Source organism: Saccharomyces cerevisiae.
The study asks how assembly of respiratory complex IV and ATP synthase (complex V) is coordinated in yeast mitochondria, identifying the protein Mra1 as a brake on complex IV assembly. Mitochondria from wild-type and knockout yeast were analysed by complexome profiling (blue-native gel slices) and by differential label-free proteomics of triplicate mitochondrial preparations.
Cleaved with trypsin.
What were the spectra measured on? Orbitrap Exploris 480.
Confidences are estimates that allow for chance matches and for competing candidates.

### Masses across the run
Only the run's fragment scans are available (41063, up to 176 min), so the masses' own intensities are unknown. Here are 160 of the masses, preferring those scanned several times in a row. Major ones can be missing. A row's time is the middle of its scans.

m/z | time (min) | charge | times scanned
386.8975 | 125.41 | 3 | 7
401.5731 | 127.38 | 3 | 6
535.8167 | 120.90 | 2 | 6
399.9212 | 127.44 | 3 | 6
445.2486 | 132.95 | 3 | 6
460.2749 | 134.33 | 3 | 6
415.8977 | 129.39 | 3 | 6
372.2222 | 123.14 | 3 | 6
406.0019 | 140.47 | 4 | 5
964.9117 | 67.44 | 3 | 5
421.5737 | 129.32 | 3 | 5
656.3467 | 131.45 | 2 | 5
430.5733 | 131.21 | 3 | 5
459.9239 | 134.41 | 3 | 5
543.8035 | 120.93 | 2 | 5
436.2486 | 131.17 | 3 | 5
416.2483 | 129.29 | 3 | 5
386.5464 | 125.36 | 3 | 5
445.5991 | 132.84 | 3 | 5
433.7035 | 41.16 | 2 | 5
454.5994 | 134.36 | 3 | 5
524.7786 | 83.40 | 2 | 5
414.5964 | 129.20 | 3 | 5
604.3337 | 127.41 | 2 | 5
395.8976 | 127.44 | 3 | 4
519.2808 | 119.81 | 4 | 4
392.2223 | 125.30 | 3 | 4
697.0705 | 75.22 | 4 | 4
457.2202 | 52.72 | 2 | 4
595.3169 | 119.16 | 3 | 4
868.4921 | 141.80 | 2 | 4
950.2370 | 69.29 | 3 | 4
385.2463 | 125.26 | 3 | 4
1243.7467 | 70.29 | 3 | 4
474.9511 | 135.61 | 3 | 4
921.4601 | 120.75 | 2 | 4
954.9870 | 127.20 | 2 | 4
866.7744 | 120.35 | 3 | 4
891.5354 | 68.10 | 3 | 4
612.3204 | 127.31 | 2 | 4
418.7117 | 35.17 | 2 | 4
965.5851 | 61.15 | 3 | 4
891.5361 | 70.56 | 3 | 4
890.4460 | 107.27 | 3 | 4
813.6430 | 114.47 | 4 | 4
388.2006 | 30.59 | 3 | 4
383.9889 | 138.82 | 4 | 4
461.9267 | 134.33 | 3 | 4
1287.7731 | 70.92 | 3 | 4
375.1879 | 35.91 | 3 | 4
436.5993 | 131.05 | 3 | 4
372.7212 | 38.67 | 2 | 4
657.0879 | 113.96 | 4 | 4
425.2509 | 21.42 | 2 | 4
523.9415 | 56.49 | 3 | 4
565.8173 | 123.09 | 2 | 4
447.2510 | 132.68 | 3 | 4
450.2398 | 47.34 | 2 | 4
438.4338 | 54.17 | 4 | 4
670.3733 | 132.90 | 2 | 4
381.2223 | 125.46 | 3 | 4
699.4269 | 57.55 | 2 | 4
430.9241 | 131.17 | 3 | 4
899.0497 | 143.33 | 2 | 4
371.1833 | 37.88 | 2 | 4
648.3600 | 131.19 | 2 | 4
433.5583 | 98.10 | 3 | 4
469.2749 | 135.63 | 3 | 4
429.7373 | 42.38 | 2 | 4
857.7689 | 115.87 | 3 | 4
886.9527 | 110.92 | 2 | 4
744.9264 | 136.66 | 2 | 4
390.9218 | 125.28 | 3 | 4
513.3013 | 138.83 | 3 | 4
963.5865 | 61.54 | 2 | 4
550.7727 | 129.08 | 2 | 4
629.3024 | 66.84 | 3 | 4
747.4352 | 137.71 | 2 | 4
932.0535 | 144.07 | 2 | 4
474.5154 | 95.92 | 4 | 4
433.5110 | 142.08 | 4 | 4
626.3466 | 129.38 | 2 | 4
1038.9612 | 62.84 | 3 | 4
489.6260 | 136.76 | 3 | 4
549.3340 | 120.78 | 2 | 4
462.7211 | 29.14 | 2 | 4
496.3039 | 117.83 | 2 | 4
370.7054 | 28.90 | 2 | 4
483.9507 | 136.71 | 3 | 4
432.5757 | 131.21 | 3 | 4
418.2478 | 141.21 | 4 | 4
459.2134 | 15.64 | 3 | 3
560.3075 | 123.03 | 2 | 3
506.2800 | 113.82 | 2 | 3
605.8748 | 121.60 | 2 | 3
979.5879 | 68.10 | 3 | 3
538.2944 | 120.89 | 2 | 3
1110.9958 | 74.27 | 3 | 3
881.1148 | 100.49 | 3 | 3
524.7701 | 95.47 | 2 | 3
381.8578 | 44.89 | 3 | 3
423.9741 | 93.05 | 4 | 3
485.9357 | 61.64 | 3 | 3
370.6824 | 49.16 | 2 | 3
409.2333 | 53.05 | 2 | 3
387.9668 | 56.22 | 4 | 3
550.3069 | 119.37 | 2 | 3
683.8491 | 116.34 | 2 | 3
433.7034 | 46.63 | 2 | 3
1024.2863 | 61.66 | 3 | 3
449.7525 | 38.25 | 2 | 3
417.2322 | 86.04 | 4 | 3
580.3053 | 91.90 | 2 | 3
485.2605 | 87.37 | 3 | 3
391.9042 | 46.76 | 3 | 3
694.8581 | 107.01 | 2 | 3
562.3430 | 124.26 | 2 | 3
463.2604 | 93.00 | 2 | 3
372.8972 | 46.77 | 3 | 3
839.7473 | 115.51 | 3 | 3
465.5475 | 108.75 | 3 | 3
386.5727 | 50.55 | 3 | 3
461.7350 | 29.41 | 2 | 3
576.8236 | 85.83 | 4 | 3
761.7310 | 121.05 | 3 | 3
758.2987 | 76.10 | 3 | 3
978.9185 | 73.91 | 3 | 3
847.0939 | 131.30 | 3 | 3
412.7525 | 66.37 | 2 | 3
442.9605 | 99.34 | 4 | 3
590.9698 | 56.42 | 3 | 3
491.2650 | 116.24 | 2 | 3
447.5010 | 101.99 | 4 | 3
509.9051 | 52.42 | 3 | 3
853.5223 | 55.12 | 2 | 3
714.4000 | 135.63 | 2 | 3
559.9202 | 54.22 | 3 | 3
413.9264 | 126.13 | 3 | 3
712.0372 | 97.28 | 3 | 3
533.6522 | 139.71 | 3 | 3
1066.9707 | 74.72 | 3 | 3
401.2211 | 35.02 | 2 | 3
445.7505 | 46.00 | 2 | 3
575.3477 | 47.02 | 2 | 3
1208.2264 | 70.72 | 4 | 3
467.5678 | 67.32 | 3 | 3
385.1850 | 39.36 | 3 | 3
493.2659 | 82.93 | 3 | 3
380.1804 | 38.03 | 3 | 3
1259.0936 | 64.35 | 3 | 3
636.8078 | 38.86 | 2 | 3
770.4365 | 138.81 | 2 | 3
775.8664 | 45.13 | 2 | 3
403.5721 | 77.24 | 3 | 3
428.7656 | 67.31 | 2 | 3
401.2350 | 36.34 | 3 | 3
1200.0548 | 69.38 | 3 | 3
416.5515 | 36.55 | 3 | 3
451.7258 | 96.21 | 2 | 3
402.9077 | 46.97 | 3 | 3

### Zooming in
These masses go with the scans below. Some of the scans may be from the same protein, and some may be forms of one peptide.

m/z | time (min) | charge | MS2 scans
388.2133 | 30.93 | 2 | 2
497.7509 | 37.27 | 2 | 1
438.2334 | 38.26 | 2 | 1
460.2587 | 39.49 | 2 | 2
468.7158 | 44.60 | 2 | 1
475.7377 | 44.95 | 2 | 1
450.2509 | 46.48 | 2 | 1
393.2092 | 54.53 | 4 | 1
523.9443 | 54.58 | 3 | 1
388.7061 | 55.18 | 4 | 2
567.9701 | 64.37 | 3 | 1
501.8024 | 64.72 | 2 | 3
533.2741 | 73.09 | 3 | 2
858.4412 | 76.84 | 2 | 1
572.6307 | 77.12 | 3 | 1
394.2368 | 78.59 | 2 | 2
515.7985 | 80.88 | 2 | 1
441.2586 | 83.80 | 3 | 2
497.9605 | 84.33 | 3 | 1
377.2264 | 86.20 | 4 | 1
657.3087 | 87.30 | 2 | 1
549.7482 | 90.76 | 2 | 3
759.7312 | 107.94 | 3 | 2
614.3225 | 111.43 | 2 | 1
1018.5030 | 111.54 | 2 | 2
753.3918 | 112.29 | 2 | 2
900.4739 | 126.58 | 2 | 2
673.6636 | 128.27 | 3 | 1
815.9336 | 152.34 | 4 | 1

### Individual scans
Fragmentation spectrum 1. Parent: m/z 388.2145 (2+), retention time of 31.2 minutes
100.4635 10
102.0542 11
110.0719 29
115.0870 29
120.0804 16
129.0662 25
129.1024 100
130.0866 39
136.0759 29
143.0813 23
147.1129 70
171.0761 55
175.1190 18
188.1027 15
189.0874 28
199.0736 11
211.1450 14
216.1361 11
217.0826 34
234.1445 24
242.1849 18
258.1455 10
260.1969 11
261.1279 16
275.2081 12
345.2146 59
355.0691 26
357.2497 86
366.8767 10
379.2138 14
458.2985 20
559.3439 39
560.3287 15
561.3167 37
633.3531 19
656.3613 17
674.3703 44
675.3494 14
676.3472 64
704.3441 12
Assignments:
| m/z | ion |
|---|---|
| 147.1129 | y1+ +K |
| 260.1969 | y2+ +L |
| 357.2497 | y3+ +P |
| 458.2985 | y4+ +T |
| 559.3439 | y5+ +T |
| 674.3703 | y6+ +D |
| 217.0826 | b2+ +TD |
| 129.1024 | y1-H2O+ |
| 130.0866 | y1-NH3+ |
| 242.1849 | y2-H2O+ |
| 656.3613 | y6-H2O+ |
| 199.0736 | b2-H2O+ |
| 189.0874 | a2+ |
| 379.2138 | precursor-H2O++ |
Shortlist:
#1 TDTTPLK, probability 0.99
Protein: Large ribosomal subunit protein bL21m (MRPL49, P40858)

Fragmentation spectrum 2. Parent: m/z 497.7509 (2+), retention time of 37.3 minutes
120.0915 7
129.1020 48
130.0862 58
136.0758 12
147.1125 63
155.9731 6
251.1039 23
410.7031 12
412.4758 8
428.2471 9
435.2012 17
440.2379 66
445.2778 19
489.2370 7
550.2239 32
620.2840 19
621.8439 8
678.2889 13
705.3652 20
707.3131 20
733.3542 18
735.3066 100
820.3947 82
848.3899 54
Assignments:
| m/z | ion |
|---|---|
| 147.1125 | y1+ +K |
| 445.2778 | y4+ +QGI |
| 440.2379 | y7++ +YRD |
| 435.2012 | b3+ +DYR |
| 550.2239 | b4+ +D |
| 678.2889 | b5+ +Q |
| 735.3066 | b6+ +G |
| 848.3899 | b7+ +I |
| 129.1020 | y1-H2O+ |
| 130.0862 | y1-NH3+ |
| 428.2471 | y4-NH3+ |
| 251.1039 | a2+ |
| 707.3131 | a6+ |
| 820.3947 | a7+ |
| 489.2370 | precursor-NH3++ |
| 136.0758 | immonium Y |
Shortlist:
#1 DYRDQGIK, probability 0.99
Protein: Aconitate hydratase, mitochondrial (ACO1, P19414)

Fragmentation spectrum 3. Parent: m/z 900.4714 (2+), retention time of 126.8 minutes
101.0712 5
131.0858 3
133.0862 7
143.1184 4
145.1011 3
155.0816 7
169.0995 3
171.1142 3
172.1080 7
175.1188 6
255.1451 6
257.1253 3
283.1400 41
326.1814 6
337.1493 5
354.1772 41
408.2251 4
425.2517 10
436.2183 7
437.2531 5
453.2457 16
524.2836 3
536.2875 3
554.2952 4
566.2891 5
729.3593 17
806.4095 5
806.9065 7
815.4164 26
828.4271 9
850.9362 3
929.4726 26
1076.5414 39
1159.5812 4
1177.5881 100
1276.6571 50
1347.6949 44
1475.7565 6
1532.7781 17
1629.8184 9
Assignments:
| m/z | ion |
|---|---|
| 175.1188 | y1+ +R |
| 437.2531 | y3+ +YV |
| 566.2891 | y4+ +E |
| 729.3593 | y5+ +Y |
| 828.4271 | y6+ +V |
| 929.4726 | y7+ +T |
| 1076.5414 | y8+ +F |
| 1177.5881 | y9+ +T |
| 1276.6571 | y10+ +V |
| 1347.6949 | y11+ +A |
| 1475.7565 | y12+ +Q |
| 1532.7781 | y13+ +G |
| 1629.8184 | y14+ +P |
| 815.4164 | y14++ |
| 850.9362 | y15++ +A |
| 171.1142 | b2+ +VA |
| 453.2457 | b5+ +PGQ |
| 524.2836 | b6+ +A |
| 1159.5812 | y9-H2O+ |
| 806.4095 | y14-H2O++ |
| 806.9065 | y14-NH3++ |
| 436.2183 | b5-NH3+ |
| 143.1184 | a2+ |
| 425.2517 | a5+ |
| 155.0816 | internal PG |
| 257.1253 | internal GQA |
| 283.1400 | internal PGQ |
| 354.1772 | internal APGQ |
| 554.2952 | internal PGQAVT |
| 101.0712 | immonium Q |
Shortlist:
#1 VAPGQAVTFTVYEYVR, probability 0.99
Protein: Succinate/fumarate mitochondrial transporter (SFC1, P33303)

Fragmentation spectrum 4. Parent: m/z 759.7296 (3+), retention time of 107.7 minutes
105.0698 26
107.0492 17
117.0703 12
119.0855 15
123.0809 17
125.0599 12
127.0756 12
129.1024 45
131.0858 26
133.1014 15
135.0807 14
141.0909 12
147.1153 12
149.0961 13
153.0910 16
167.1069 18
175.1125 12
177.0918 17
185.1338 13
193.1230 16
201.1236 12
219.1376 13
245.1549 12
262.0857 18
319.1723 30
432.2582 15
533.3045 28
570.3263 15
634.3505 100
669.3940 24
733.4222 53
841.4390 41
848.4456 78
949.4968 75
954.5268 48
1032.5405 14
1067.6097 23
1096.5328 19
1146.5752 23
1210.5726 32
Assignments:
| m/z | ion |
|---|---|
| 319.1723 | y3+ +GSR |
| 432.2582 | y4+ +L |
| 533.3045 | y5+ +T |
| 634.3505 | y6+ +T |
| 733.4222 | y7+ +V |
| 848.4456 | y8+ +D |
| 949.4968 | y9+ +T |
| 1096.5328 | y10+ +M[Oxidation] |
| 1210.5726 | y11+ +N |
| 570.3263 | b5+ |
| 669.3940 | b6+ +V |
| 841.4390 | b8+ +GD |
| 954.5268 | b9+ +I |
| 1067.6097 | b10+ +L |
| 1146.5752 | y11-CH4SO+ |
| 201.1236 | internal VT |
| 262.0857 | internal NM[Oxidation] |
Shortlist:
#1 LKQAEVGDILNM[Oxidation]TDVTTLGSR, probability 0.99
Protein: Large ribosomal subunit protein bL21m (MRPL49, P40858)

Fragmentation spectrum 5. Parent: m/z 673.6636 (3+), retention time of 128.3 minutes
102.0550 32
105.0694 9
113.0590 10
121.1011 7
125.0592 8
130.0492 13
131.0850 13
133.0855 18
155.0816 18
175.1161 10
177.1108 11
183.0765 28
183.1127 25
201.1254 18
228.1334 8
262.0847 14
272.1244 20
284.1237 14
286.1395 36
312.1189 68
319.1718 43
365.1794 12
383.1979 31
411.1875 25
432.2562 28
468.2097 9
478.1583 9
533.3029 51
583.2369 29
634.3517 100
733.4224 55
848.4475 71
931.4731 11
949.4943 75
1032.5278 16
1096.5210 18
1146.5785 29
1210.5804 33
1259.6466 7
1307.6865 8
Compared with scan 4, the neutral mass is about 258.20 Da lighter. The peaks in common include that scan's y4+, y5+, y6+, y7+, y8+, y9+, y10+ and y11+. Moved by the same mass: scan 4's b6+ to 411.1875 (b4+ here), b8+ to 583.2369 (b6+ here).
Assignments:
| m/z | ion |
|---|---|
| 175.1161 | y1+ +R |
| 319.1718 | y3+ +GS |
| 432.2562 | y4+ +L |
| 533.3029 | y5+ +T |
| 634.3517 | y6+ +T |
| 733.4224 | y7+ +V |
| 848.4475 | y8+ +D |
| 949.4943 | y9+ +T |
| 1096.5210 | y10+ +M[Oxidation] |
| 1210.5804 | y11+ +N |
| 183.0765 | b2+ +[Gln->pyro-Glu]-QA |
| 312.1189 | b3+ +E |
| 411.1875 | b4+ +V |
| 468.2097 | b5+ +G |
| 583.2369 | b6+ +D |
| 1032.5278 | y10-CH4SO+ |
| 1146.5785 | y11-CH4SO+ |
| 155.0816 | a2+ |
| 284.1237 | a3+ |
| 183.1127 | internal VT-H2O |
| 201.1254 | internal VT |
| 228.1334 | internal LN |
| 262.0847 | internal NM[Oxidation] |
| 272.1244 | internal VGD |
| 286.1395 | internal EVG |
| 478.1583 | internal NM[Oxidation]TD |
| 102.0550 | immonium E |
Shortlist:
#1 [Gln->pyro-Glu]-QAEVGDILNM[Oxidation]TDVTTLGSR, probability 0.99
Protein: Large ribosomal subunit protein bL21m (MRPL49, P40858)

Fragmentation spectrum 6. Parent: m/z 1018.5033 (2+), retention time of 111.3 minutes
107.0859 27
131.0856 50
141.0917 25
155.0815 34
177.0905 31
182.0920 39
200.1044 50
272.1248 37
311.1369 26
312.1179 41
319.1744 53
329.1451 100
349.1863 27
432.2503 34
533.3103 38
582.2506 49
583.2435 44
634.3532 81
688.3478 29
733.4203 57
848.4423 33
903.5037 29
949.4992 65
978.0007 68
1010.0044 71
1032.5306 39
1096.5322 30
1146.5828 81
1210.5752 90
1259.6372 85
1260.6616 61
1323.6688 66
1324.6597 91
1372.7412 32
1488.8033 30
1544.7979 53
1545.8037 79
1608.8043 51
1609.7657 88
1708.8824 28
Against scan 5, this peptide measures about 17.02 Da heavier. The peaks in common include that scan's y4+, y5+, y6+, y7+, y8+, y9+, y10+ and y11+. Moved by the same mass: scan 5's b2+ to 200.1044, b3+ to 329.1451.
Assignments:
| m/z | ion |
|---|---|
| 319.1744 | y3+ +GSR |
| 432.2503 | y4+ +L |
| 533.3103 | y5+ +T |
| 634.3532 | y6+ +T |
| 733.4203 | y7+ +V |
| 848.4423 | y8+ +D |
| 949.4992 | y9+ +T |
| 1096.5322 | y10+ +M[Oxidation] |
| 1210.5752 | y11+ +N |
| 1323.6688 | y12+ +L |
| 1608.8043 | y15+ +GDI |
| 200.1044 | b2+ +QA |
| 329.1451 | b3+ +E |
| 1032.5306 | y10-CH4SO+ |
| 1146.5828 | y11-CH4SO+ |
| 1372.7412 | y13-CH4SO+ |
| 1544.7979 | y15-CH4SO+ |
| 182.0920 | b2-H2O+ |
| 311.1369 | b3-H2O+ |
| 312.1179 | b3-NH3+ |
| 582.2506 | b6-H2O+ |
| 583.2435 | b6-NH3+ |
| 1010.0044 | precursor-NH3++ |
| 272.1248 | internal VGD |
| 1545.8037 | y15-CH4SO+ 13C |
Shortlist:
#1 QAEVGDILNM[Oxidation]TDVTTLGSR, probability 0.99
Protein: Large ribosomal subunit protein bL21m (MRPL49, P40858)

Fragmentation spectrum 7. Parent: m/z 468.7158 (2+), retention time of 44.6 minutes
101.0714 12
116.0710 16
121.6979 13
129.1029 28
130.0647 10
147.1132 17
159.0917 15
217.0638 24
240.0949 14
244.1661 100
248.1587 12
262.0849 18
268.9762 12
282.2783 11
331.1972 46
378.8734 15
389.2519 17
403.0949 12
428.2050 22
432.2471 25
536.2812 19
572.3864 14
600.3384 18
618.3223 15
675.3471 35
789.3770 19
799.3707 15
Assignments:
| m/z | ion |
|---|---|
| 147.1132 | y1+ +K |
| 244.1661 | y2+ +P |
| 331.1972 | y3+ +S |
| 432.2471 | y4+ +T |
| 618.3223 | y5+ +W |
| 675.3471 | y6+ +G |
| 789.3770 | y7+ +N |
| 262.0849 | b2+ +M[Oxidation]N |
| 129.1029 | y1-H2O+ |
| 159.0917 | immonium W |
Shortlist:
#1 M[Oxidation]NGWTSPK, probability 0.99
Protein: Aconitate hydratase, mitochondrial (ACO1, P19414)

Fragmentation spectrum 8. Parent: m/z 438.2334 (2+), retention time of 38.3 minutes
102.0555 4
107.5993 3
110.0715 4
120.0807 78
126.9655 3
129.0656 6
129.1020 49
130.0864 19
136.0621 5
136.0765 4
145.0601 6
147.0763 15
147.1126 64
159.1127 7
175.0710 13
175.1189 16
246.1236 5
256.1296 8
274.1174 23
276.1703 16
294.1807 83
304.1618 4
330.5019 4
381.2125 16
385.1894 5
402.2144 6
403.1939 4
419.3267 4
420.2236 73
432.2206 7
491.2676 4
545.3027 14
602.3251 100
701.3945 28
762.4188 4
Assignments:
| m/z | ion |
|---|---|
| 175.1189 | y1+ +R |
| 304.1618 | y2+ +E |
| 432.2206 | y3+ +Q |
| 545.3027 | y4+ +L |
| 602.3251 | y5+ +G |
| 701.3945 | y6+ +V |
| 175.0710 | b2+ +SS |
| 256.1296 | b3-H2O+ |
| 147.0763 | a2+ |
| 102.0555 | immonium E |
Shortlist:
#1 SSVGLQER, probability 0.99
Protein: Peroxisome biogenesis factor 10 (PEX10, Q05568)

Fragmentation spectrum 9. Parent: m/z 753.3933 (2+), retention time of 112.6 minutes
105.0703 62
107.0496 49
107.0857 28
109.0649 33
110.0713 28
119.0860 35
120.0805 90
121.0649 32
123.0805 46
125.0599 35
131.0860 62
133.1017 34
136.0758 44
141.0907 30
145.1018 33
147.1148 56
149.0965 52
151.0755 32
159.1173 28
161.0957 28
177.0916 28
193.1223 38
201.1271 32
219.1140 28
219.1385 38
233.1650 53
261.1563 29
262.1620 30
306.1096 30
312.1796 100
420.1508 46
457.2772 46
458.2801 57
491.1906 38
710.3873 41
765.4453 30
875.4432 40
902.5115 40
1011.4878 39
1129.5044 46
Assignments:
| m/z | ion |
|---|---|
| 147.1148 | y1+ +K |
| 765.4453 | y7+ |
| 902.5115 | y8+ +H |
| 306.1096 | b2+ +[Formyl]-YN |
| 420.1508 | b3+ +N |
| 491.1906 | b4+ +A |
| 1129.5044 | b10-H2O+ |
| 110.0713 | immonium H |
| 136.0758 | immonium Y |
Shortlist:
#1 [Formyl]-YNNAIHAAYTIVK, probability 0.90
Protein: Succinate/fumarate mitochondrial transporter (SFC1, P33303)

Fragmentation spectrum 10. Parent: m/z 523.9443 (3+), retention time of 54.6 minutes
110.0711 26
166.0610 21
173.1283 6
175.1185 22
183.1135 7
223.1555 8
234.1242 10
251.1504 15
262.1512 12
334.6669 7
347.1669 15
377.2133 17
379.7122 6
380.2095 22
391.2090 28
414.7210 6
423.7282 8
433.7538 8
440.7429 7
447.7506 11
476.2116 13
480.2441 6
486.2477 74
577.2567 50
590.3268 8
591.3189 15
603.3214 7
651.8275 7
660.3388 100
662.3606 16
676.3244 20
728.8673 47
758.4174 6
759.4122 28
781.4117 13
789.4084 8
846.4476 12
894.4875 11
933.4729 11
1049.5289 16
Assignments:
| m/z | ion |
|---|---|
| 175.1185 | y1+ +R |
| 347.1669 | y3+ +GD |
| 476.2116 | y4+ +E |
| 577.2567 | y5+ +T |
| 676.3244 | y6+ +V |
| 789.4084 | y7+ +L |
| 1049.5289 | y9+ +PY |
| 603.3214 | y10++ +R |
| 660.3388 | y11++ +N |
| 728.8673 | y12++ +H |
| 486.2477 | y12+++ |
| 251.1504 | b2+ +IH |
| 781.4117 | b6+ |
| 391.2090 | b6++ |
| 894.4875 | b7+ +L |
| 447.7506 | b7++ |
| 651.8275 | y11-NH3++ |
| 223.1555 | a2+ |
| 110.0711 | immonium H |
Shortlist:
#1 IHNRPYLVTEGDR, probability 0.99
Protein: Large ribosomal subunit protein bL21m (MRPL49, P40858)

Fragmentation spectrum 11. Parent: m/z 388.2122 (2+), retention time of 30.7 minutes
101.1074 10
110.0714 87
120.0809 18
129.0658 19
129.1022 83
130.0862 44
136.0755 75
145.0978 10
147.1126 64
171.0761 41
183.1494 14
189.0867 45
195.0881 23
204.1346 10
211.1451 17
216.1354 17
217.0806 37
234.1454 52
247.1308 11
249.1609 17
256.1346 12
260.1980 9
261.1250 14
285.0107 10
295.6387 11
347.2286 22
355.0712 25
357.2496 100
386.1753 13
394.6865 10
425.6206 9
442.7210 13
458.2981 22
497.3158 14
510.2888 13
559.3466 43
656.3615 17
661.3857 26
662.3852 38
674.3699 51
The same precursor as scan 1. Recurring here: that scan's b2+, y1+, y2+, y3+, y4+, y5+ and y6+.
Assignments:
| m/z | ion |
|---|---|
| 147.1126 | y1+ +K |
| 260.1980 | y2+ +L |
| 357.2496 | y3+ +P |
| 458.2981 | y4+ +T |
| 559.3466 | y5+ +T |
| 674.3699 | y6+ +D |
| 217.0806 | b2+ +TD |
| 129.1022 | y1-H2O+ |
| 130.0862 | y1-NH3+ |
| 656.3615 | y6-H2O+ |
| 189.0867 | a2+ |
| 101.1074 | immonium K |
Shortlist:
#1 TDTTPLK, probability 0.99
Protein: Large ribosomal subunit protein bL21m (MRPL49, P40858)

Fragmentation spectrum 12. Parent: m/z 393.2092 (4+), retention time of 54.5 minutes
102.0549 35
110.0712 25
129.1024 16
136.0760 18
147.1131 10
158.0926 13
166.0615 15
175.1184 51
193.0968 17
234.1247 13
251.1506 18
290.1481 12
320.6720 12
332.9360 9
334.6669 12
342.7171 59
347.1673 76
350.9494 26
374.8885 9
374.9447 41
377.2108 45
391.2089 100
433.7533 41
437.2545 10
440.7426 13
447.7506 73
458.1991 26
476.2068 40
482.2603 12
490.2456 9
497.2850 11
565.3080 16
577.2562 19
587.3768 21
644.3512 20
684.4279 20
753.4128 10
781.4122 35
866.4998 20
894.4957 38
The same neutral mass as scan 10, at another charge and at about the same time. Shared peaks include scan 10's b6+, b6++, b7+, b7++, y1+, y3+, y4+ and y5+.
Assignments:
| m/z | ion |
|---|---|
| 175.1184 | y1+ +R |
| 290.1481 | y2+ +D |
| 347.1673 | y3+ +G |
| 476.2068 | y4+ +E |
| 577.2562 | y5+ +T |
| 251.1506 | b2+ +IH |
| 781.4122 | b6+ |
| 391.2089 | b6++ |
| 894.4957 | b7+ +L |
| 447.7506 | b7++ |
| 497.2850 | b8++ +V |
| 158.0926 | y1-NH3+ |
| 458.1991 | y4-H2O+ |
| 753.4128 | a6+ |
| 866.4998 | a7+ |
| 102.0549 | immonium E |
| 110.0712 | immonium H |
| 136.0760 | immonium Y |
Shortlist:
#1 IHNRPYLVTEGDR, probability 0.99
Protein: Large ribosomal subunit protein bL21m (MRPL49, P40858)

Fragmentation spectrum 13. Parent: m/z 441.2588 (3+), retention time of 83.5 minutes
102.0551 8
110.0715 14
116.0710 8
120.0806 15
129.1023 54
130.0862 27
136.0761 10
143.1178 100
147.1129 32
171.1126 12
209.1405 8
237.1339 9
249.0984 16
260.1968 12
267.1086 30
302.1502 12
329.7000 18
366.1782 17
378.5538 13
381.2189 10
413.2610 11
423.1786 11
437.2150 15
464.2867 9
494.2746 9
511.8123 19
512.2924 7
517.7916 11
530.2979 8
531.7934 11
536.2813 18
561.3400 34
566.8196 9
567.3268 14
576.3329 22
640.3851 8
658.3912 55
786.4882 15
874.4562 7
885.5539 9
Assignments:
| m/z | ion |
|---|---|
| 147.1129 | y1+ +K |
| 260.1968 | y2+ +I |
| 464.2867 | y4+ +GF |
| 561.3400 | y5+ +P |
| 658.3912 | y6+ +P |
| 329.7000 | y6++ |
| 786.4882 | y7+ +K |
| 885.5539 | y8+ +V |
| 511.8123 | y9++ +H |
| 576.3329 | y10++ +E |
| 171.1126 | b2+ +GI |
| 437.2150 | b4+ +EH |
| 536.2813 | b5+ +V |
| 381.2189 | b7++ +KP |
| 531.7934 | b10++ +PGF |
| 129.1023 | y1-H2O+ |
| 130.0862 | y1-NH3+ |
| 567.3268 | y10-H2O++ |
| 143.1178 | a2+ |
| 209.1405 | internal HV-CO |
| 237.1339 | internal HV |
| 249.0984 | internal EH-H2O |
| 267.1086 | internal EH |
| 302.1502 | internal PGF |
| 366.1782 | internal EHV |
| 494.2746 | internal EHVK |
| 102.0551 | immonium E |
| 110.0715 | immonium H |
| 120.0806 | immonium F |
Shortlist:
#1 GIEHVKPPGFIK, probability 0.99
Protein: Succinate/fumarate mitochondrial transporter (SFC1, P33303)

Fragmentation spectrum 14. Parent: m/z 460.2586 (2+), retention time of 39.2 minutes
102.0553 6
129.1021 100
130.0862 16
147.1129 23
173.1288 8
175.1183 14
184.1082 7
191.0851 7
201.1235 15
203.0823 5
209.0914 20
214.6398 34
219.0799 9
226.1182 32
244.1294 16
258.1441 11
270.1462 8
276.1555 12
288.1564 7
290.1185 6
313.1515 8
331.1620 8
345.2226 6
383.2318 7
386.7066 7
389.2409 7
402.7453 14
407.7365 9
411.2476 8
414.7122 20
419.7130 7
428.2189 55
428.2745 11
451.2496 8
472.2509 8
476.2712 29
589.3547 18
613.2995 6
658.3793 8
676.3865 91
Assignments:
| m/z | ion |
|---|---|
| 147.1129 | y1+ +K |
| 276.1555 | y2+ +E |
| 389.2409 | y3+ +L |
| 476.2712 | y4+ +S |
| 589.3547 | y5+ +I |
| 676.3865 | y6+ +S |
| 402.7453 | y7++ +K |
| 244.1294 | b2+ +DK |
| 331.1620 | b3+ +S |
| 129.1021 | y1-H2O+ |
| 130.0862 | y1-NH3+ |
| 258.1441 | y2-H2O+ |
| 658.3793 | y6-H2O+ |
| 226.1182 | b2-H2O+ |
| 313.1515 | b3-H2O+ |
| 451.2496 | precursor-H2O++ |
| 173.1288 | internal SI-CO |
| 201.1235 | internal SI |
| 270.1462 | internal SIS-H2O |
| 288.1564 | internal SIS |
| 102.0553 | immonium E |
Shortlist:
#1 DKSISLEK, probability 0.99
Protein: Succinate/fumarate mitochondrial transporter (SFC1, P33303)

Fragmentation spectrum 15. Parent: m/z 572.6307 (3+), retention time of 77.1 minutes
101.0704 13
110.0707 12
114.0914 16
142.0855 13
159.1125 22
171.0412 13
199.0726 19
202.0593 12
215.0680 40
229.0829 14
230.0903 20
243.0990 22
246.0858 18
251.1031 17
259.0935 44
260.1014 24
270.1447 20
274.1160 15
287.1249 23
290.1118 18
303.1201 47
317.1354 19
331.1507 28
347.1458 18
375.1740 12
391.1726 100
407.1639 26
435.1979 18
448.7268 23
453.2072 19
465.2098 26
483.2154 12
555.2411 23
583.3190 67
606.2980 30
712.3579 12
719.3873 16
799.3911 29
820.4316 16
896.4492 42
Assignments:
| m/z | ion |
|---|---|
| 583.3190 | y6+ |
| 712.3579 | y7+ +E |
| 799.3911 | y8+ +S |
| 896.4492 | y9+ +P |
| 448.7268 | y9++ |
| 142.0855 | b1+ +[Formyl]-L |
| 270.1447 | b2+ +Q |
| 606.2980 | b5+ +AQH |
| 719.3873 | b6+ +L |
| 820.4316 | b7+ +T |
| 114.0914 | a1+ |
| 101.0704 | immonium Q |
| 110.0707 | immonium H |
Shortlist:
#1 [Formyl]-LQAQHLTPSEPNAGPK, probability 0.85
Protein: Succinate/fumarate mitochondrial transporter (SFC1, P33303)

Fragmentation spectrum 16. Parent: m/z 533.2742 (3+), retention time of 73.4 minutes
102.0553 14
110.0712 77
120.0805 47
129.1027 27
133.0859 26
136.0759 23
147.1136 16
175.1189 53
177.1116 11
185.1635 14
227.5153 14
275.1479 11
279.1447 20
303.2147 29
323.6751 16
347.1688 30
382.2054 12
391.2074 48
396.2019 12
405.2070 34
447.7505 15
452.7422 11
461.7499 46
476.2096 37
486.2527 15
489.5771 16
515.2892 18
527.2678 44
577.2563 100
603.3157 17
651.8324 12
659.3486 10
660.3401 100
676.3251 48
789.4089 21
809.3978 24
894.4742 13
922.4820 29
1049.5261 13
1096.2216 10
Compared with scan 10, the neutral mass is about 27.99 Da heavier. Shared peaks include that scan's y3+, y4+, y5+, y6+, y7+, y9+, y10++ and y11++. Moved by the same mass, divided by the ion's charge: scan 10's b2+ to 279.1447, b6+ to 809.3978, b6++ to 405.2070, b7+ to 922.4820, b7++ to 461.7499.
Assignments:
| m/z | ion |
|---|---|
| 175.1189 | y1+ +R |
| 347.1688 | y3+ +GD |
| 476.2096 | y4+ +E |
| 577.2563 | y5+ +T |
| 676.3251 | y6+ +V |
| 789.4089 | y7+ +L |
| 1049.5261 | y9+ +PY |
| 603.3157 | y10++ +R |
| 660.3401 | y11++ +N |
| 279.1447 | b2+ +[Formyl]-IH |
| 275.1479 | b4++ +NR |
| 323.6751 | b5++ +P |
| 809.3978 | b6+ +Y |
| 405.2070 | b6++ |
| 922.4820 | b7+ +L |
| 461.7499 | b7++ |
| 396.2019 | b6-H2O++ |
| 452.7422 | b7-H2O++ |
| 527.2678 | precursor-H2O+++ |
| 102.0553 | immonium E |
| 110.0712 | immonium H |
| 136.0759 | immonium Y |
Shortlist:
#1 [Formyl]-IHNRPYLVTEGDR, probability 0.85
Protein: Large ribosomal subunit protein bL21m (MRPL49, P40858)

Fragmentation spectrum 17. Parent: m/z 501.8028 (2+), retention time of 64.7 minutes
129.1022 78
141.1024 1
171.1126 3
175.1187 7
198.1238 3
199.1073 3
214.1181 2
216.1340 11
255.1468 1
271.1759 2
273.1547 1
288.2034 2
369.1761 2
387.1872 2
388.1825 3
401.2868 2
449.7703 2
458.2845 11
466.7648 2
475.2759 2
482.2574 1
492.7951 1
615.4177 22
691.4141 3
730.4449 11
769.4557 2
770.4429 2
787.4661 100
Assignments:
| m/z | ion |
|---|---|
| 175.1187 | y1+ +R |
| 288.2034 | y2+ +L |
| 401.2868 | y3+ +I |
| 615.4177 | y5+ +LT |
| 730.4449 | y6+ +D |
| 787.4661 | y7+ +G |
| 458.2845 | y8++ +K |
| 216.1340 | b2+ +SK |
| 273.1547 | b3+ +G |
| 388.1825 | b4+ +D |
| 271.1759 | y2-NH3+ |
| 769.4557 | y7-H2O+ |
| 770.4429 | y7-NH3+ |
| 449.7703 | y8-NH3++ |
| 198.1238 | b2-H2O+ |
| 199.1073 | b2-NH3+ |
| 255.1468 | b3-H2O+ |
| 492.7951 | precursor-H2O++ |
| 387.1872 | internal GDLT |
Shortlist:
#1 SKGDLTILR, probability 0.99
Protein: Large ribosomal subunit protein bL21m (MRPL49, P40858)

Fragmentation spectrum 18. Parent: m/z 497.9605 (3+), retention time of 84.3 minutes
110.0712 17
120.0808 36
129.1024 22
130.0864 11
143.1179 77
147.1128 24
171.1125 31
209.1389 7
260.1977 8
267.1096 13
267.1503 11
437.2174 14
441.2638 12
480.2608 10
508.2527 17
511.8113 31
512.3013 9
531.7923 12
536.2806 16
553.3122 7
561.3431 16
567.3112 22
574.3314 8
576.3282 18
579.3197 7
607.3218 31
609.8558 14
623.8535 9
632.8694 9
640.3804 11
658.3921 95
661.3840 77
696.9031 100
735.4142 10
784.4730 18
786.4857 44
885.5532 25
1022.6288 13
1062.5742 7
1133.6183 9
Compared with scan 13, this peptide measures about 170.11 Da heavier. The peaks in common include scan 13's y1+, y2+, y5+, y6+, y7+, y8+, y9++ and y10++. Moved by the same mass: scan 13's b4+ to 607.3218 (b6+ here).
Assignments:
| m/z | ion |
|---|---|
| 147.1128 | y1+ +K |
| 260.1977 | y2+ +I |
| 561.3431 | y5+ +PGF |
| 658.3921 | y6+ +P |
| 786.4857 | y7+ +K |
| 885.5532 | y8+ +V |
| 511.8113 | y9++ +H |
| 576.3282 | y10++ +E |
| 632.8694 | y11++ +I |
| 661.3840 | y12++ +G |
| 696.9031 | y13++ +A |
| 171.1125 | b2+ +VA |
| 607.3218 | b6+ |
| 129.1024 | y1-H2O+ |
| 130.0864 | y1-NH3+ |
| 143.1179 | a2+ |
| 267.1096 | internal EH |
| 437.2174 | internal GIEH |
| 110.0712 | immonium H |
| 120.0808 | immonium F |
Shortlist:
#1 VAGIEHVKPPGFIK, probability 0.99
Protein: Succinate/fumarate mitochondrial transporter (SFC1, P33303)

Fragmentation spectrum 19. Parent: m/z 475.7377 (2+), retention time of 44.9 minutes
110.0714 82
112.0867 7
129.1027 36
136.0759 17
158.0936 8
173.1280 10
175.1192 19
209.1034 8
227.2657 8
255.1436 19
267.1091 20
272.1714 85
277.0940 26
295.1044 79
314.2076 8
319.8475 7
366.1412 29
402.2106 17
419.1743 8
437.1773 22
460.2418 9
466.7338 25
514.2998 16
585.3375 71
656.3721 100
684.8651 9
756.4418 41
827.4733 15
Assignments:
| m/z | ion |
|---|---|
| 175.1192 | y1+ +R |
| 272.1714 | y2+ +P |
| 514.2998 | y4+ +LE |
| 585.3375 | y5+ +A |
| 656.3721 | y6+ +A |
| 295.1044 | b2+ +[Formyl]-EH |
| 366.1412 | b3+ +A |
| 437.1773 | b4+ +A |
| 158.0936 | y1-NH3+ |
| 255.1436 | y2-NH3+ |
| 277.0940 | b2-H2O+ |
| 267.1091 | a2+ |
| 466.7338 | precursor-H2O++ |
| 209.1034 | internal HA |
| 110.0714 | immonium H |
| 112.0867 | immonium R-NH3 |
Shortlist:
#1 [Formyl]-EHAALEPR, probability 0.85
Protein: Aconitate hydratase, mitochondrial (ACO1, P19414)

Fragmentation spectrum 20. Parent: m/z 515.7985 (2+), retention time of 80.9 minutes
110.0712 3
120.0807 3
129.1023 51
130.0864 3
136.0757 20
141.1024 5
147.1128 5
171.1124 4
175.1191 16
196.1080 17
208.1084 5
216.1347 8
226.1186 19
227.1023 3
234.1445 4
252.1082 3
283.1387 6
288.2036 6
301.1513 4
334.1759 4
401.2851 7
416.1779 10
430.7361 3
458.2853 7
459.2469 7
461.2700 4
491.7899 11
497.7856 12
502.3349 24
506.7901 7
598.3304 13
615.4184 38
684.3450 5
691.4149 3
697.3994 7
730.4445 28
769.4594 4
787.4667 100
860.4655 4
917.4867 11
Compared with scan 17, this peptide measures about 27.99 Da heavier. The peaks in common include scan 17's y1+, y2+, y3+, y5+, y6+, y7+ and y8++. Moved by the same mass: that scan's b3+ to 301.1513, b4+ to 416.1779.
Assignments:
| m/z | ion |
|---|---|
| 175.1191 | y1+ +R |
| 288.2036 | y2+ +L |
| 401.2851 | y3+ +I |
| 502.3349 | y4+ +T |
| 615.4184 | y5+ +L |
| 730.4445 | y6+ +D |
| 787.4667 | y7+ +G |
| 458.2853 | y8++ +K |
| 301.1513 | b3+ +[Formyl]-SKG |
| 416.1779 | b4+ +D |
| 769.4594 | y7-H2O+ |
| 226.1186 | b2-H2O+ |
| 227.1023 | b2-NH3+ |
| 283.1387 | b3-H2O+ |
| 216.1347 | a2+ |
| 506.7901 | precursor-H2O++ |
Shortlist:
#1 [Formyl]-SKGDLTILR, probability 0.90
Protein: Large ribosomal subunit protein bL21m (MRPL49, P40858)

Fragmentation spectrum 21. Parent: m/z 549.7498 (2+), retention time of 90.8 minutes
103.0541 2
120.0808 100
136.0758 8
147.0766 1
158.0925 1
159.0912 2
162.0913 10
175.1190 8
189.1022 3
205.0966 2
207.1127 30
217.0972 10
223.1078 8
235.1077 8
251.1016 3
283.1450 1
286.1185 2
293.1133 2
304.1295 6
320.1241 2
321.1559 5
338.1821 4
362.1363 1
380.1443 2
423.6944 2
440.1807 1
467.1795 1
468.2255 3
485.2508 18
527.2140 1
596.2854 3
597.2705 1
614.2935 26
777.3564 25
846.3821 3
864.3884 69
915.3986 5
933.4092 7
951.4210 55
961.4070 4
Assignments:
| m/z | ion |
|---|---|
| 175.1190 | y1+ +R |
| 338.1821 | y2+ +Y |
| 485.2508 | y3+ +F |
| 614.2935 | y4+ +E |
| 777.3564 | y5+ +Y |
| 864.3884 | y6+ +S |
| 951.4210 | y7+ +S |
| 235.1077 | b2+ +FS |
| 158.0925 | y1-NH3+ |
| 321.1559 | y2-NH3+ |
| 468.2255 | y3-NH3+ |
| 596.2854 | y4-H2O+ |
| 597.2705 | y4-NH3+ |
| 846.3821 | y6-H2O+ |
| 423.6944 | y6-H2O++ |
| 933.4092 | y7-H2O+ |
| 217.0972 | b2-H2O+ |
| 304.1295 | b3-H2O+ |
| 207.1127 | a2+ |
| 223.1078 | internal SY-CO |
| 251.1016 | internal SY |
| 293.1133 | internal YE |
| 362.1363 | internal SYE-H2O |
| 380.1443 | internal SYE |
| 440.1807 | internal YEF |
| 467.1795 | internal SSYE |
| 527.2140 | internal SYEF |
| 120.0808 | immonium F |
| 136.0758 | immonium Y |
Shortlist:
#1 FSSYEFYR, probability 0.99
Protein: Succinate/fumarate mitochondrial transporter (SFC1, P33303)

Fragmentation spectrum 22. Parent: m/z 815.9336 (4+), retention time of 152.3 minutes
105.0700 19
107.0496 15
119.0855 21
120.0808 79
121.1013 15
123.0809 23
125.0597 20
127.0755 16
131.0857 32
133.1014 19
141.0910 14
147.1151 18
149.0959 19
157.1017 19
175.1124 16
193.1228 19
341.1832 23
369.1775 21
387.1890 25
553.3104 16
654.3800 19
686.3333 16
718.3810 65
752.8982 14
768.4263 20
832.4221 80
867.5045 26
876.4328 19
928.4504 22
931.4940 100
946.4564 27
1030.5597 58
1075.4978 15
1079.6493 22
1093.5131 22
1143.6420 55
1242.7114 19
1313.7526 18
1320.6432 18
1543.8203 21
Assignments:
| m/z | ion |
|---|---|
| 147.1151 | y1+ +K |
| 718.3810 | y6+ |
| 832.4221 | y7+ +N |
| 931.4940 | y8+ +V |
| 1030.5597 | y9+ +V |
| 1143.6420 | y10+ +L |
| 1242.7114 | y11+ +V |
| 1313.7526 | y12+ +A |
| 1543.8203 | y14+ +TE |
| 387.1890 | b4+ |
| 946.4564 | b10+ |
| 1093.5131 | b11+ +F |
| 1320.6432 | b14+ +VAG |
| 654.3800 | y6-CH4SO+ |
| 768.4263 | y7-CH4SO+ |
| 1079.6493 | y10-CH4SO+ |
| 369.1775 | b4-H2O+ |
| 1075.4978 | b11-H2O+ |
| 120.0808 | immonium F |
Shortlist:
#1 ESGIVSTGNTFVAGVGAGITEAVLVVNPM[Oxidation]EVVK, probability 0.90
Protein: Succinate/fumarate mitochondrial transporter (SFC1, P33303)

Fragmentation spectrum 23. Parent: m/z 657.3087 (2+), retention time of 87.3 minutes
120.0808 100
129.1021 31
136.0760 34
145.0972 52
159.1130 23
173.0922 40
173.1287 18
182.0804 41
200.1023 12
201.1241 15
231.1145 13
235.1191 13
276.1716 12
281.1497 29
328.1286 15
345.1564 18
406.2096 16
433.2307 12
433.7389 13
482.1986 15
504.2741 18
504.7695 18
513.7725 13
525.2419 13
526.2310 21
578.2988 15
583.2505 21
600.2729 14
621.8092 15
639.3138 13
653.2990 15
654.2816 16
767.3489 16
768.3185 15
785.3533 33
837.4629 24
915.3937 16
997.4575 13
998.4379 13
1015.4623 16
Assignments:
| m/z | ion |
|---|---|
| 182.0804 | y1+ +Y |
| 281.1497 | y2+ +V |
| 200.1023 | b2+ +QA |
| 600.2729 | b6+ |
| 785.3533 | b8+ +AN |
| 525.2419 | b5-H2O+ |
| 526.2310 | b5-NH3+ |
| 583.2505 | b6-NH3+ |
| 653.2990 | b7-H2O+ |
| 654.2816 | b7-NH3+ |
| 767.3489 | b8-H2O+ |
| 768.3185 | b8-NH3+ |
| 915.3937 | b9-NH3+ |
| 1015.4623 | b10-H2O+ |
| 145.0972 | internal AT-CO |
| 173.0922 | internal AT |
| 173.1287 | internal TV-CO |
| 201.1241 | internal TV |
| 120.0808 | immonium F |
| 136.0760 | immonium Y |
Shortlist:
#1 QATNQGANFTVY, probability 0.90
Protein: Succinate/fumarate mitochondrial transporter (SFC1, P33303)

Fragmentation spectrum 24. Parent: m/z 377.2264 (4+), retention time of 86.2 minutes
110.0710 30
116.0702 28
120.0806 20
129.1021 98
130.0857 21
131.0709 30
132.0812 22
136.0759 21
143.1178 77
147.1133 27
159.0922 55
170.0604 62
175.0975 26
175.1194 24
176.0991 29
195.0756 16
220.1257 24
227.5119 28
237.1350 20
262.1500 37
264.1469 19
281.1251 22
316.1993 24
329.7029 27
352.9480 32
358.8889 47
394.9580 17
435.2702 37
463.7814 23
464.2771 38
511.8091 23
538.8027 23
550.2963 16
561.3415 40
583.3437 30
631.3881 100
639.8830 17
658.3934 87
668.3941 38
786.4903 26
Against scan 18, this peptide measures about 14.02 Da heavier. Shared peaks include scan 18's y1+, y5+, y6+, y7+ and y9++. Moved by the same mass, divided by the ion's charge: scan 18's y10++ to 583.3437, y11++ to 639.8830, y12++ to 668.3941.
Assignments:
| m/z | ion |
|---|---|
| 147.1133 | y1+ +K |
| 561.3415 | y5+ |
| 658.3934 | y6+ +P |
| 329.7029 | y6++ |
| 786.4903 | y7+ +K |
| 511.8091 | y9++ +HV |
| 583.3437 | y10++ +E[Methyl] |
| 639.8830 | y11++ +I |
| 668.3941 | y12++ +G |
| 129.1021 | y1-H2O+ |
| 130.0857 | y1-NH3+ |
| 464.2771 | b9-H2O++ |
| 143.1178 | a2+ |
| 110.0710 | immonium H |
| 120.0806 | immonium F |
Shortlist:
#1 VAGIE[Methyl]HVKPPGFIK, probability 0.85
Protein: Succinate/fumarate mitochondrial transporter (SFC1, P33303)

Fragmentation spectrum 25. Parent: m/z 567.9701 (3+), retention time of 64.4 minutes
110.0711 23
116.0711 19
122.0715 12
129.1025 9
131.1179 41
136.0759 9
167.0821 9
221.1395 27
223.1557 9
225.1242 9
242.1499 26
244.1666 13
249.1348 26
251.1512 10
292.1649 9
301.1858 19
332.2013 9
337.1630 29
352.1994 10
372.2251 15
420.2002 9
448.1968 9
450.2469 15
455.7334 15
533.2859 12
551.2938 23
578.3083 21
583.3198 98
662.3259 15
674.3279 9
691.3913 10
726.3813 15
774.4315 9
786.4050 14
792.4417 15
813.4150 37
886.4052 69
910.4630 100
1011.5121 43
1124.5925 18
Assignments:
| m/z | ion |
|---|---|
| 244.1666 | y2+ +PK |
| 301.1858 | y3+ +G |
| 372.2251 | y4+ +A |
| 583.3198 | y6+ +PN |
| 292.1649 | y6++ |
| 726.3813 | y7+ +E[Methyl] |
| 813.4150 | y8+ +S |
| 910.4630 | y9+ +P |
| 455.7334 | y9++ |
| 1011.5121 | y10+ +T |
| 1124.5925 | y11+ +L |
| 242.1499 | b2+ +LQ |
| 578.3083 | b5+ +AQH |
| 691.3913 | b6+ +L |
| 792.4417 | b7+ +T |
| 129.1025 | y1-H2O+ |
| 786.4050 | y15-NH3++ |
| 225.1242 | b2-NH3+ |
| 774.4315 | b7-H2O+ |
| 551.2938 | b10-H2O++ |
| 223.1557 | internal HL-CO |
| 251.1512 | internal HL |
| 337.1630 | internal AQH |
| 352.1994 | internal HLT |
| 450.2469 | internal AQHL |
| 110.0711 | immonium H |
Shortlist:
#1 LQAQHLTPSE[Methyl]PNAGPK, probability 0.90
Protein: Succinate/fumarate mitochondrial transporter (SFC1, P33303)

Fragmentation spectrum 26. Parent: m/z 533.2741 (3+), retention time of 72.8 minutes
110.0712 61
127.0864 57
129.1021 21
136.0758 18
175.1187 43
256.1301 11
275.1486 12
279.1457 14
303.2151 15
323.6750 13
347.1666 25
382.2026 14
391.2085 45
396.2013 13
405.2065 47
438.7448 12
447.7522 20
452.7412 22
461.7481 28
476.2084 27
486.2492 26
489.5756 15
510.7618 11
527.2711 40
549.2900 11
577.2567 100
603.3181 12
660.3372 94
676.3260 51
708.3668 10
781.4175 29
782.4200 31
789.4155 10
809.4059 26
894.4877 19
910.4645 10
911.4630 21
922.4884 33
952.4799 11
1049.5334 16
The same precursor as scan 16. Shared peaks include scan 16's y3+, y4+, y5+, y6+, y7+, y9+, y10++ and y11++.
Assignments:
| m/z | ion |
|---|---|
| 175.1187 | y1+ +R |
| 347.1666 | y3+ +GD |
| 476.2084 | y4+ +E |
| 577.2567 | y5+ +T |
| 676.3260 | y6+ +V |
| 789.4155 | y7+ +L |
| 952.4799 | y8+ +Y |
| 1049.5334 | y9+ +P |
| 603.3181 | y10++ +R |
| 660.3372 | y11++ +N |
| 486.2492 | y12+++ +H |
| 279.1457 | b2+ +[Formyl]-IH |
| 549.2900 | b4+ +NR |
| 275.1486 | b4++ |
| 323.6750 | b5++ +P |
| 809.4059 | b6+ +Y |
| 405.2065 | b6++ |
| 922.4884 | b7+ +L |
| 461.7481 | b7++ |
| 396.2013 | b6-H2O++ |
| 452.7412 | b7-H2O++ |
| 527.2711 | precursor-H2O+++ |
| 110.0712 | immonium H |
| 136.0758 | immonium Y |
Shortlist:
#1 [Formyl]-IHNRPYLVTEGDR, probability 0.90
Protein: Large ribosomal subunit protein bL21m (MRPL49, P40858)

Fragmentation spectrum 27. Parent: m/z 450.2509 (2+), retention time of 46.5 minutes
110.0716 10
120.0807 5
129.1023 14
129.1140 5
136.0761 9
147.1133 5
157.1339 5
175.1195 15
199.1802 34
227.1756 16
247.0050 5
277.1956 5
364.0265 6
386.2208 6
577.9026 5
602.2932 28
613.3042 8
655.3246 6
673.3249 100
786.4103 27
Assignments:
| m/z | ion |
|---|---|
| 175.1195 | y1+ +R |
| 602.2932 | y5+ |
| 673.3249 | y6+ +A |
| 786.4103 | y7+ +I |
| 227.1756 | b2+ +LI |
| 655.3246 | y6-H2O+ |
| 199.1802 | a2+ |
| 129.1140 | immonium R |
Shortlist:
#1 LIANS[Formyl]TPR, probability 0.45
#2 LIANST[Formyl]PR, probability 0.40
Protein: DOCK-like protein 1 (DCK1, Q06409)

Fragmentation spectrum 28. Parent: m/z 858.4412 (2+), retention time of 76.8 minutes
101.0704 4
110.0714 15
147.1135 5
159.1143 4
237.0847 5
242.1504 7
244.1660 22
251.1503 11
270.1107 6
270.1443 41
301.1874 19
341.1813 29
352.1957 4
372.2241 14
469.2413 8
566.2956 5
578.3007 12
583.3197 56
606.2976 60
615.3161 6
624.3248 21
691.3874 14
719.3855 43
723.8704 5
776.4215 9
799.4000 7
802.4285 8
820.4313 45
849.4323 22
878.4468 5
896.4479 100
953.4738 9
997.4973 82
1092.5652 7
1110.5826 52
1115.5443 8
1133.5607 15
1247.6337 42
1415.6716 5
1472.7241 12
Same neutral mass as scan 15, at another charge and at about the same time. Shared peaks include scan 15's b2+, b5+, b6+, b7+, y6+, y8+ and y9+.
Assignments:
| m/z | ion |
|---|---|
| 147.1135 | y1+ +K |
| 244.1660 | y2+ +P |
| 301.1874 | y3+ +G |
| 372.2241 | y4+ +A |
| 583.3197 | y6+ +PN |
| 799.4000 | y8+ +SE |
| 896.4479 | y9+ +P |
| 997.4973 | y10+ +T |
| 1110.5826 | y11+ +L |
| 1247.6337 | y12+ +H |
| 624.3248 | y12++ |
| 723.8704 | y14++ +AQ |
| 270.1443 | b2+ +[Formyl]-LQ |
| 341.1813 | b3+ +A |
| 469.2413 | b4+ +Q |
| 606.2976 | b5+ +H |
| 719.3855 | b6+ +L |
| 820.4313 | b7+ +T |
| 1133.5607 | b10+ +PSE |
| 1472.7241 | b14+ |
| 566.2956 | y6-NH3+ |
| 878.4468 | y9-H2O+ |
| 1092.5652 | y11-H2O+ |
| 615.3161 | y12-H2O++ |
| 802.4285 | b7-H2O+ |
| 1115.5443 | b10-H2O+ |
| 242.1504 | a2+ |
| 691.3874 | a6+ |
| 849.4323 | precursor-H2O++ |
| 251.1503 | internal HL |
| 352.1957 | internal HLT |
| 101.0704 | immonium Q |
| 110.0714 | immonium H |
Shortlist:
#1 [Formyl]-LQAQHLTPSEPNAGPK, probability 0.85
Protein: Succinate/fumarate mitochondrial transporter (SFC1, P33303)

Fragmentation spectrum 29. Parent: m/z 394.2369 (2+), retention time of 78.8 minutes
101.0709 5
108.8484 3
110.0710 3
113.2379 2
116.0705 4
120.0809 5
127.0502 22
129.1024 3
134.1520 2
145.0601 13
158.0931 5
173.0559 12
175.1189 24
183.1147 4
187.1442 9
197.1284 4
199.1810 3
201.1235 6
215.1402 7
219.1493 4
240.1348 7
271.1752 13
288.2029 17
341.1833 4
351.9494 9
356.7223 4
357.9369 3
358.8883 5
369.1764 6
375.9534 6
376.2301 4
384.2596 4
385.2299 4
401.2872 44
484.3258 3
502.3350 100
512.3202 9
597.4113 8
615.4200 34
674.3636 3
Relative to scan 17, the neutral mass is about 215.13 Da lighter. Shared peaks include that scan's y1+, y2+, y3+ and y5+. Shifted by that mass: scan 17's b4+ to 173.0559 (b2+ here).
Assignments:
| m/z | ion |
|---|---|
| 175.1189 | y1+ +R |
| 288.2029 | y2+ +L |
| 401.2872 | y3+ +I |
| 502.3350 | y4+ +T |
| 615.4200 | y5+ +L |
| 173.0559 | b2+ +GD |
| 158.0931 | y1-NH3+ |
| 271.1752 | y2-NH3+ |
| 384.2596 | y3-NH3+ |
| 484.3258 | y4-H2O+ |
| 597.4113 | y5-H2O+ |
| 356.7223 | y6-H2O++ |
| 369.1764 | b4-H2O+ |
| 145.0601 | a2+ |
| 385.2299 | precursor-H2O++ |
| 187.1442 | internal LT-CO |
| 197.1284 | internal LT-H2O |
| 215.1402 | internal LT |
Shortlist:
#1 GDLTILR, probability 0.99
Protein: Large ribosomal subunit protein bL21m (MRPL49, P40858)

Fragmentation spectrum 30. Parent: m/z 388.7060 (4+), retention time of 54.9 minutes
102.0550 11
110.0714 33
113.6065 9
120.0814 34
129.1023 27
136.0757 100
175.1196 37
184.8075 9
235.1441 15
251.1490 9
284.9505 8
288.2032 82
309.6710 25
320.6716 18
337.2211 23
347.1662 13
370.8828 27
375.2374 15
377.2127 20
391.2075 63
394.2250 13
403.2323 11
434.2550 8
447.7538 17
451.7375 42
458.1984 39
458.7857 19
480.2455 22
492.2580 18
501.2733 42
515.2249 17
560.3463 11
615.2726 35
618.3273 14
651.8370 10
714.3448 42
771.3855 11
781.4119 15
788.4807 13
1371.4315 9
Relative to scan 12, the neutral mass is about 18.01 Da lighter. Shared peaks include that scan's b2+, b6+, b6++, b7++, y1+ and y3+. Shifted by that mass: that scan's y4+ to 458.1984.
Assignments:
| m/z | ion |
|---|---|
| 175.1196 | y1+ +R |
| 347.1662 | y3+ +GD |
| 458.1984 | y4+ +E[Dehydrated] |
| 771.3855 | y7+ +LVT |
| 480.2455 | y12+++ |
| 251.1490 | b2+ +IH |
| 309.6710 | b5++ +NRP |
| 781.4119 | b6+ +Y |
| 391.2075 | b6++ |
| 447.7538 | b7++ +L |
| 110.0714 | immonium H |
| 136.0757 | immonium Y |
Shortlist:
#1 IHNRPYLVTE[Dehydrated]GDR, probability 0.75
#2 IHNRPYLVT[Dehydrated]EGDR, probability 0.10
Protein: Large ribosomal subunit protein bL21m (MRPL49, P40858)

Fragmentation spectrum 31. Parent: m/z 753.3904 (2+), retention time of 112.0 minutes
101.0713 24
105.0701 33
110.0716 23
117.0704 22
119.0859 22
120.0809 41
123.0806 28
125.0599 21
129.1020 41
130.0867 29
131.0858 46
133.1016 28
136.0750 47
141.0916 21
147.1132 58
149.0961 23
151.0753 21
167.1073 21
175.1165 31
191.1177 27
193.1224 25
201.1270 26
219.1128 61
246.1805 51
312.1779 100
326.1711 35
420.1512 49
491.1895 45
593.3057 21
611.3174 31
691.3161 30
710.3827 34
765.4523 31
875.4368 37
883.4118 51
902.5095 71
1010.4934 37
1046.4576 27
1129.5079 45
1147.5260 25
The same precursor as scan 9. The peaks in common include that scan's b3+, b4+, y1+, y7+ and y8+.
Assignments:
| m/z | ion |
|---|---|
| 147.1132 | y1+ +K |
| 246.1805 | y2+ +V |
| 765.4523 | y7+ |
| 902.5095 | y8+ +H |
| 420.1512 | b3+ +[Formyl]-YNN |
| 491.1895 | b4+ +A |
| 883.4118 | b8+ |
| 1046.4576 | b9+ +Y |
| 1147.5260 | b10+ +T |
| 129.1020 | y1-H2O+ |
| 130.0867 | y1-NH3+ |
| 1129.5079 | b10-H2O+ |
| 110.0716 | immonium H |
| 136.0750 | immonium Y |
Shortlist:
#1 [Formyl]-YNNAIHAAYTIVK, probability 0.90
Protein: Succinate/fumarate mitochondrial transporter (SFC1, P33303)

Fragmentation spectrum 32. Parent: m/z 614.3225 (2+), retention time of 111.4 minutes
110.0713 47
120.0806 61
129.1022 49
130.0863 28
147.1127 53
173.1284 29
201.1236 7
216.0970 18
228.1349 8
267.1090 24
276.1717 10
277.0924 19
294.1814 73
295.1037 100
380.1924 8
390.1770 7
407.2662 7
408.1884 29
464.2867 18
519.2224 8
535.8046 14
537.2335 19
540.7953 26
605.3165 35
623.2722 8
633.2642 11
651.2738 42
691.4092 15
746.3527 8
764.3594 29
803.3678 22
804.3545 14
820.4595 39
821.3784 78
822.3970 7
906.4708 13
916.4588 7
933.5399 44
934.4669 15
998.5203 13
Assignments:
| m/z | ion |
|---|---|
| 147.1127 | y1+ +K |
| 294.1814 | y2+ +F |
| 407.2662 | y3+ +I |
| 464.2867 | y4+ +G |
| 691.4092 | y6+ +NL |
| 820.4595 | y7+ +E |
| 933.5399 | y8+ +L |
| 535.8046 | y9++ +H |
| 295.1037 | b2+ +[Formyl]-EH |
| 408.1884 | b3+ +L |
| 537.2335 | b4+ +E |
| 651.2738 | b5+ +N |
| 764.3594 | b6+ +L |
| 821.3784 | b7+ +G |
| 934.4669 | b8+ +I |
| 129.1022 | y1-H2O+ |
| 130.0863 | y1-NH3+ |
| 276.1717 | y2-H2O+ |
| 277.0924 | b2-H2O+ |
| 390.1770 | b3-H2O+ |
| 519.2224 | b4-H2O+ |
| 633.2642 | b5-H2O+ |
| 746.3527 | b6-H2O+ |
| 803.3678 | b7-H2O+ |
| 804.3545 | b7-NH3+ |
| 916.4588 | b8-H2O+ |
| 267.1090 | a2+ |
| 380.1924 | a3+ |
| 906.4708 | a8+ |
| 605.3165 | precursor-H2O++ |
| 228.1349 | internal NL |
| 110.0713 | immonium H |
| 120.0806 | immonium F |
Shortlist:
#1 [Formyl]-EHLENLGIFK, probability 0.90
Protein: Succinate/fumarate mitochondrial transporter (SFC1, P33303)

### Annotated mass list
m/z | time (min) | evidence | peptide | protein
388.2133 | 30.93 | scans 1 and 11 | TDTTPLK | MRPL49
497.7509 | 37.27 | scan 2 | DYRDQGIK | ACO1
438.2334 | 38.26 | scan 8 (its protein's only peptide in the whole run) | SSVGLQER | PEX10 (rests on one peptide)
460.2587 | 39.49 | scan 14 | DKSISLEK | SFC1
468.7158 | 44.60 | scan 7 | M[Oxidation]NGWTSPK | ACO1
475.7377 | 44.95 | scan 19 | [Formyl]-EHAALEPR | ACO1
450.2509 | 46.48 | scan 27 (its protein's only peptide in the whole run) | LIANS[Formyl]TPR (site uncertain) | DCK1 (rests on one peptide)
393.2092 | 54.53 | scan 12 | IHNRPYLVTEGDR | MRPL49
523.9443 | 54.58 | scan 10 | IHNRPYLVTEGDR | MRPL49
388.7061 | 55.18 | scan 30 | IHNRPYLVTE[Dehydrated]GDR (site uncertain) | MRPL49
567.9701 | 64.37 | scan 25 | LQAQHLTPSE[Methyl]PNAGPK | SFC1
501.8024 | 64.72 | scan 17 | SKGDLTILR | MRPL49
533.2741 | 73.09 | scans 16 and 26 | [Formyl]-IHNRPYLVTEGDR | MRPL49
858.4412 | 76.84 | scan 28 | [Formyl]-LQAQHLTPSEPNAGPK | SFC1
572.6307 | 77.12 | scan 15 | [Formyl]-LQAQHLTPSEPNAGPK | SFC1
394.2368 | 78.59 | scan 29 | GDLTILR | MRPL49
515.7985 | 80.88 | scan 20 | [Formyl]-SKGDLTILR | MRPL49
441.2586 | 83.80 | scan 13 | GIEHVKPPGFIK | SFC1
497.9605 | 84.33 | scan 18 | VAGIEHVKPPGFIK | SFC1
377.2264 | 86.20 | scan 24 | VAGIE[Methyl]HVKPPGFIK | SFC1
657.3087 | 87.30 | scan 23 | QATNQGANFTVY | SFC1
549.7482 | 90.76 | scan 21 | FSSYEFYR | SFC1
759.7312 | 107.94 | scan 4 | LKQAEVGDILNM[Oxidation]TDVTTLGSR | MRPL49
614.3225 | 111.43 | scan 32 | [Formyl]-EHLENLGIFK | SFC1
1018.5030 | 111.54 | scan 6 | QAEVGDILNM[Oxidation]TDVTTLGSR | MRPL49
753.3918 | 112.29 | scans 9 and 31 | [Formyl]-YNNAIHAAYTIVK | SFC1
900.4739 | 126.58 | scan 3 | VAPGQAVTFTVYEYVR | SFC1
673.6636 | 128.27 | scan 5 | [Gln->pyro-Glu]-QAEVGDILNM[Oxidation]TDVTTLGSR | MRPL49
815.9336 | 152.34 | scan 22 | ESGIVSTGNTFVAGVGAGITEAVLVVNPM[Oxidation]EVVK | SFC1

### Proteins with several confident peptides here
- Scans 1, 4, 5, 6, 10, 11, 12, 16, 17, 20, 26, 29 and 30: 6 peptides of Large ribosomal subunit protein bL21m (MRPL49, P40858). These scans cover residues 44-50, 61-73, 80-100 and 146-154 of its 161 residues.
- Scans 2, 7 and 19: 3 peptides of Aconitate hydratase, mitochondrial (ACO1, P19414). These scans cover residues 234-241, 646-653 and 669-676 of its 778 residues.
- Scans 3, 9, 13, 14, 15, 18, 21, 22, 23, 24, 25, 28, 31 and 32: 10 peptides of Succinate/fumarate mitochondrial transporter (SFC1, P33303). These scans cover residues 44-57, 90-97, 104-136, 139-167, 185-196, 245-252 and 286-311 of its 322 residues.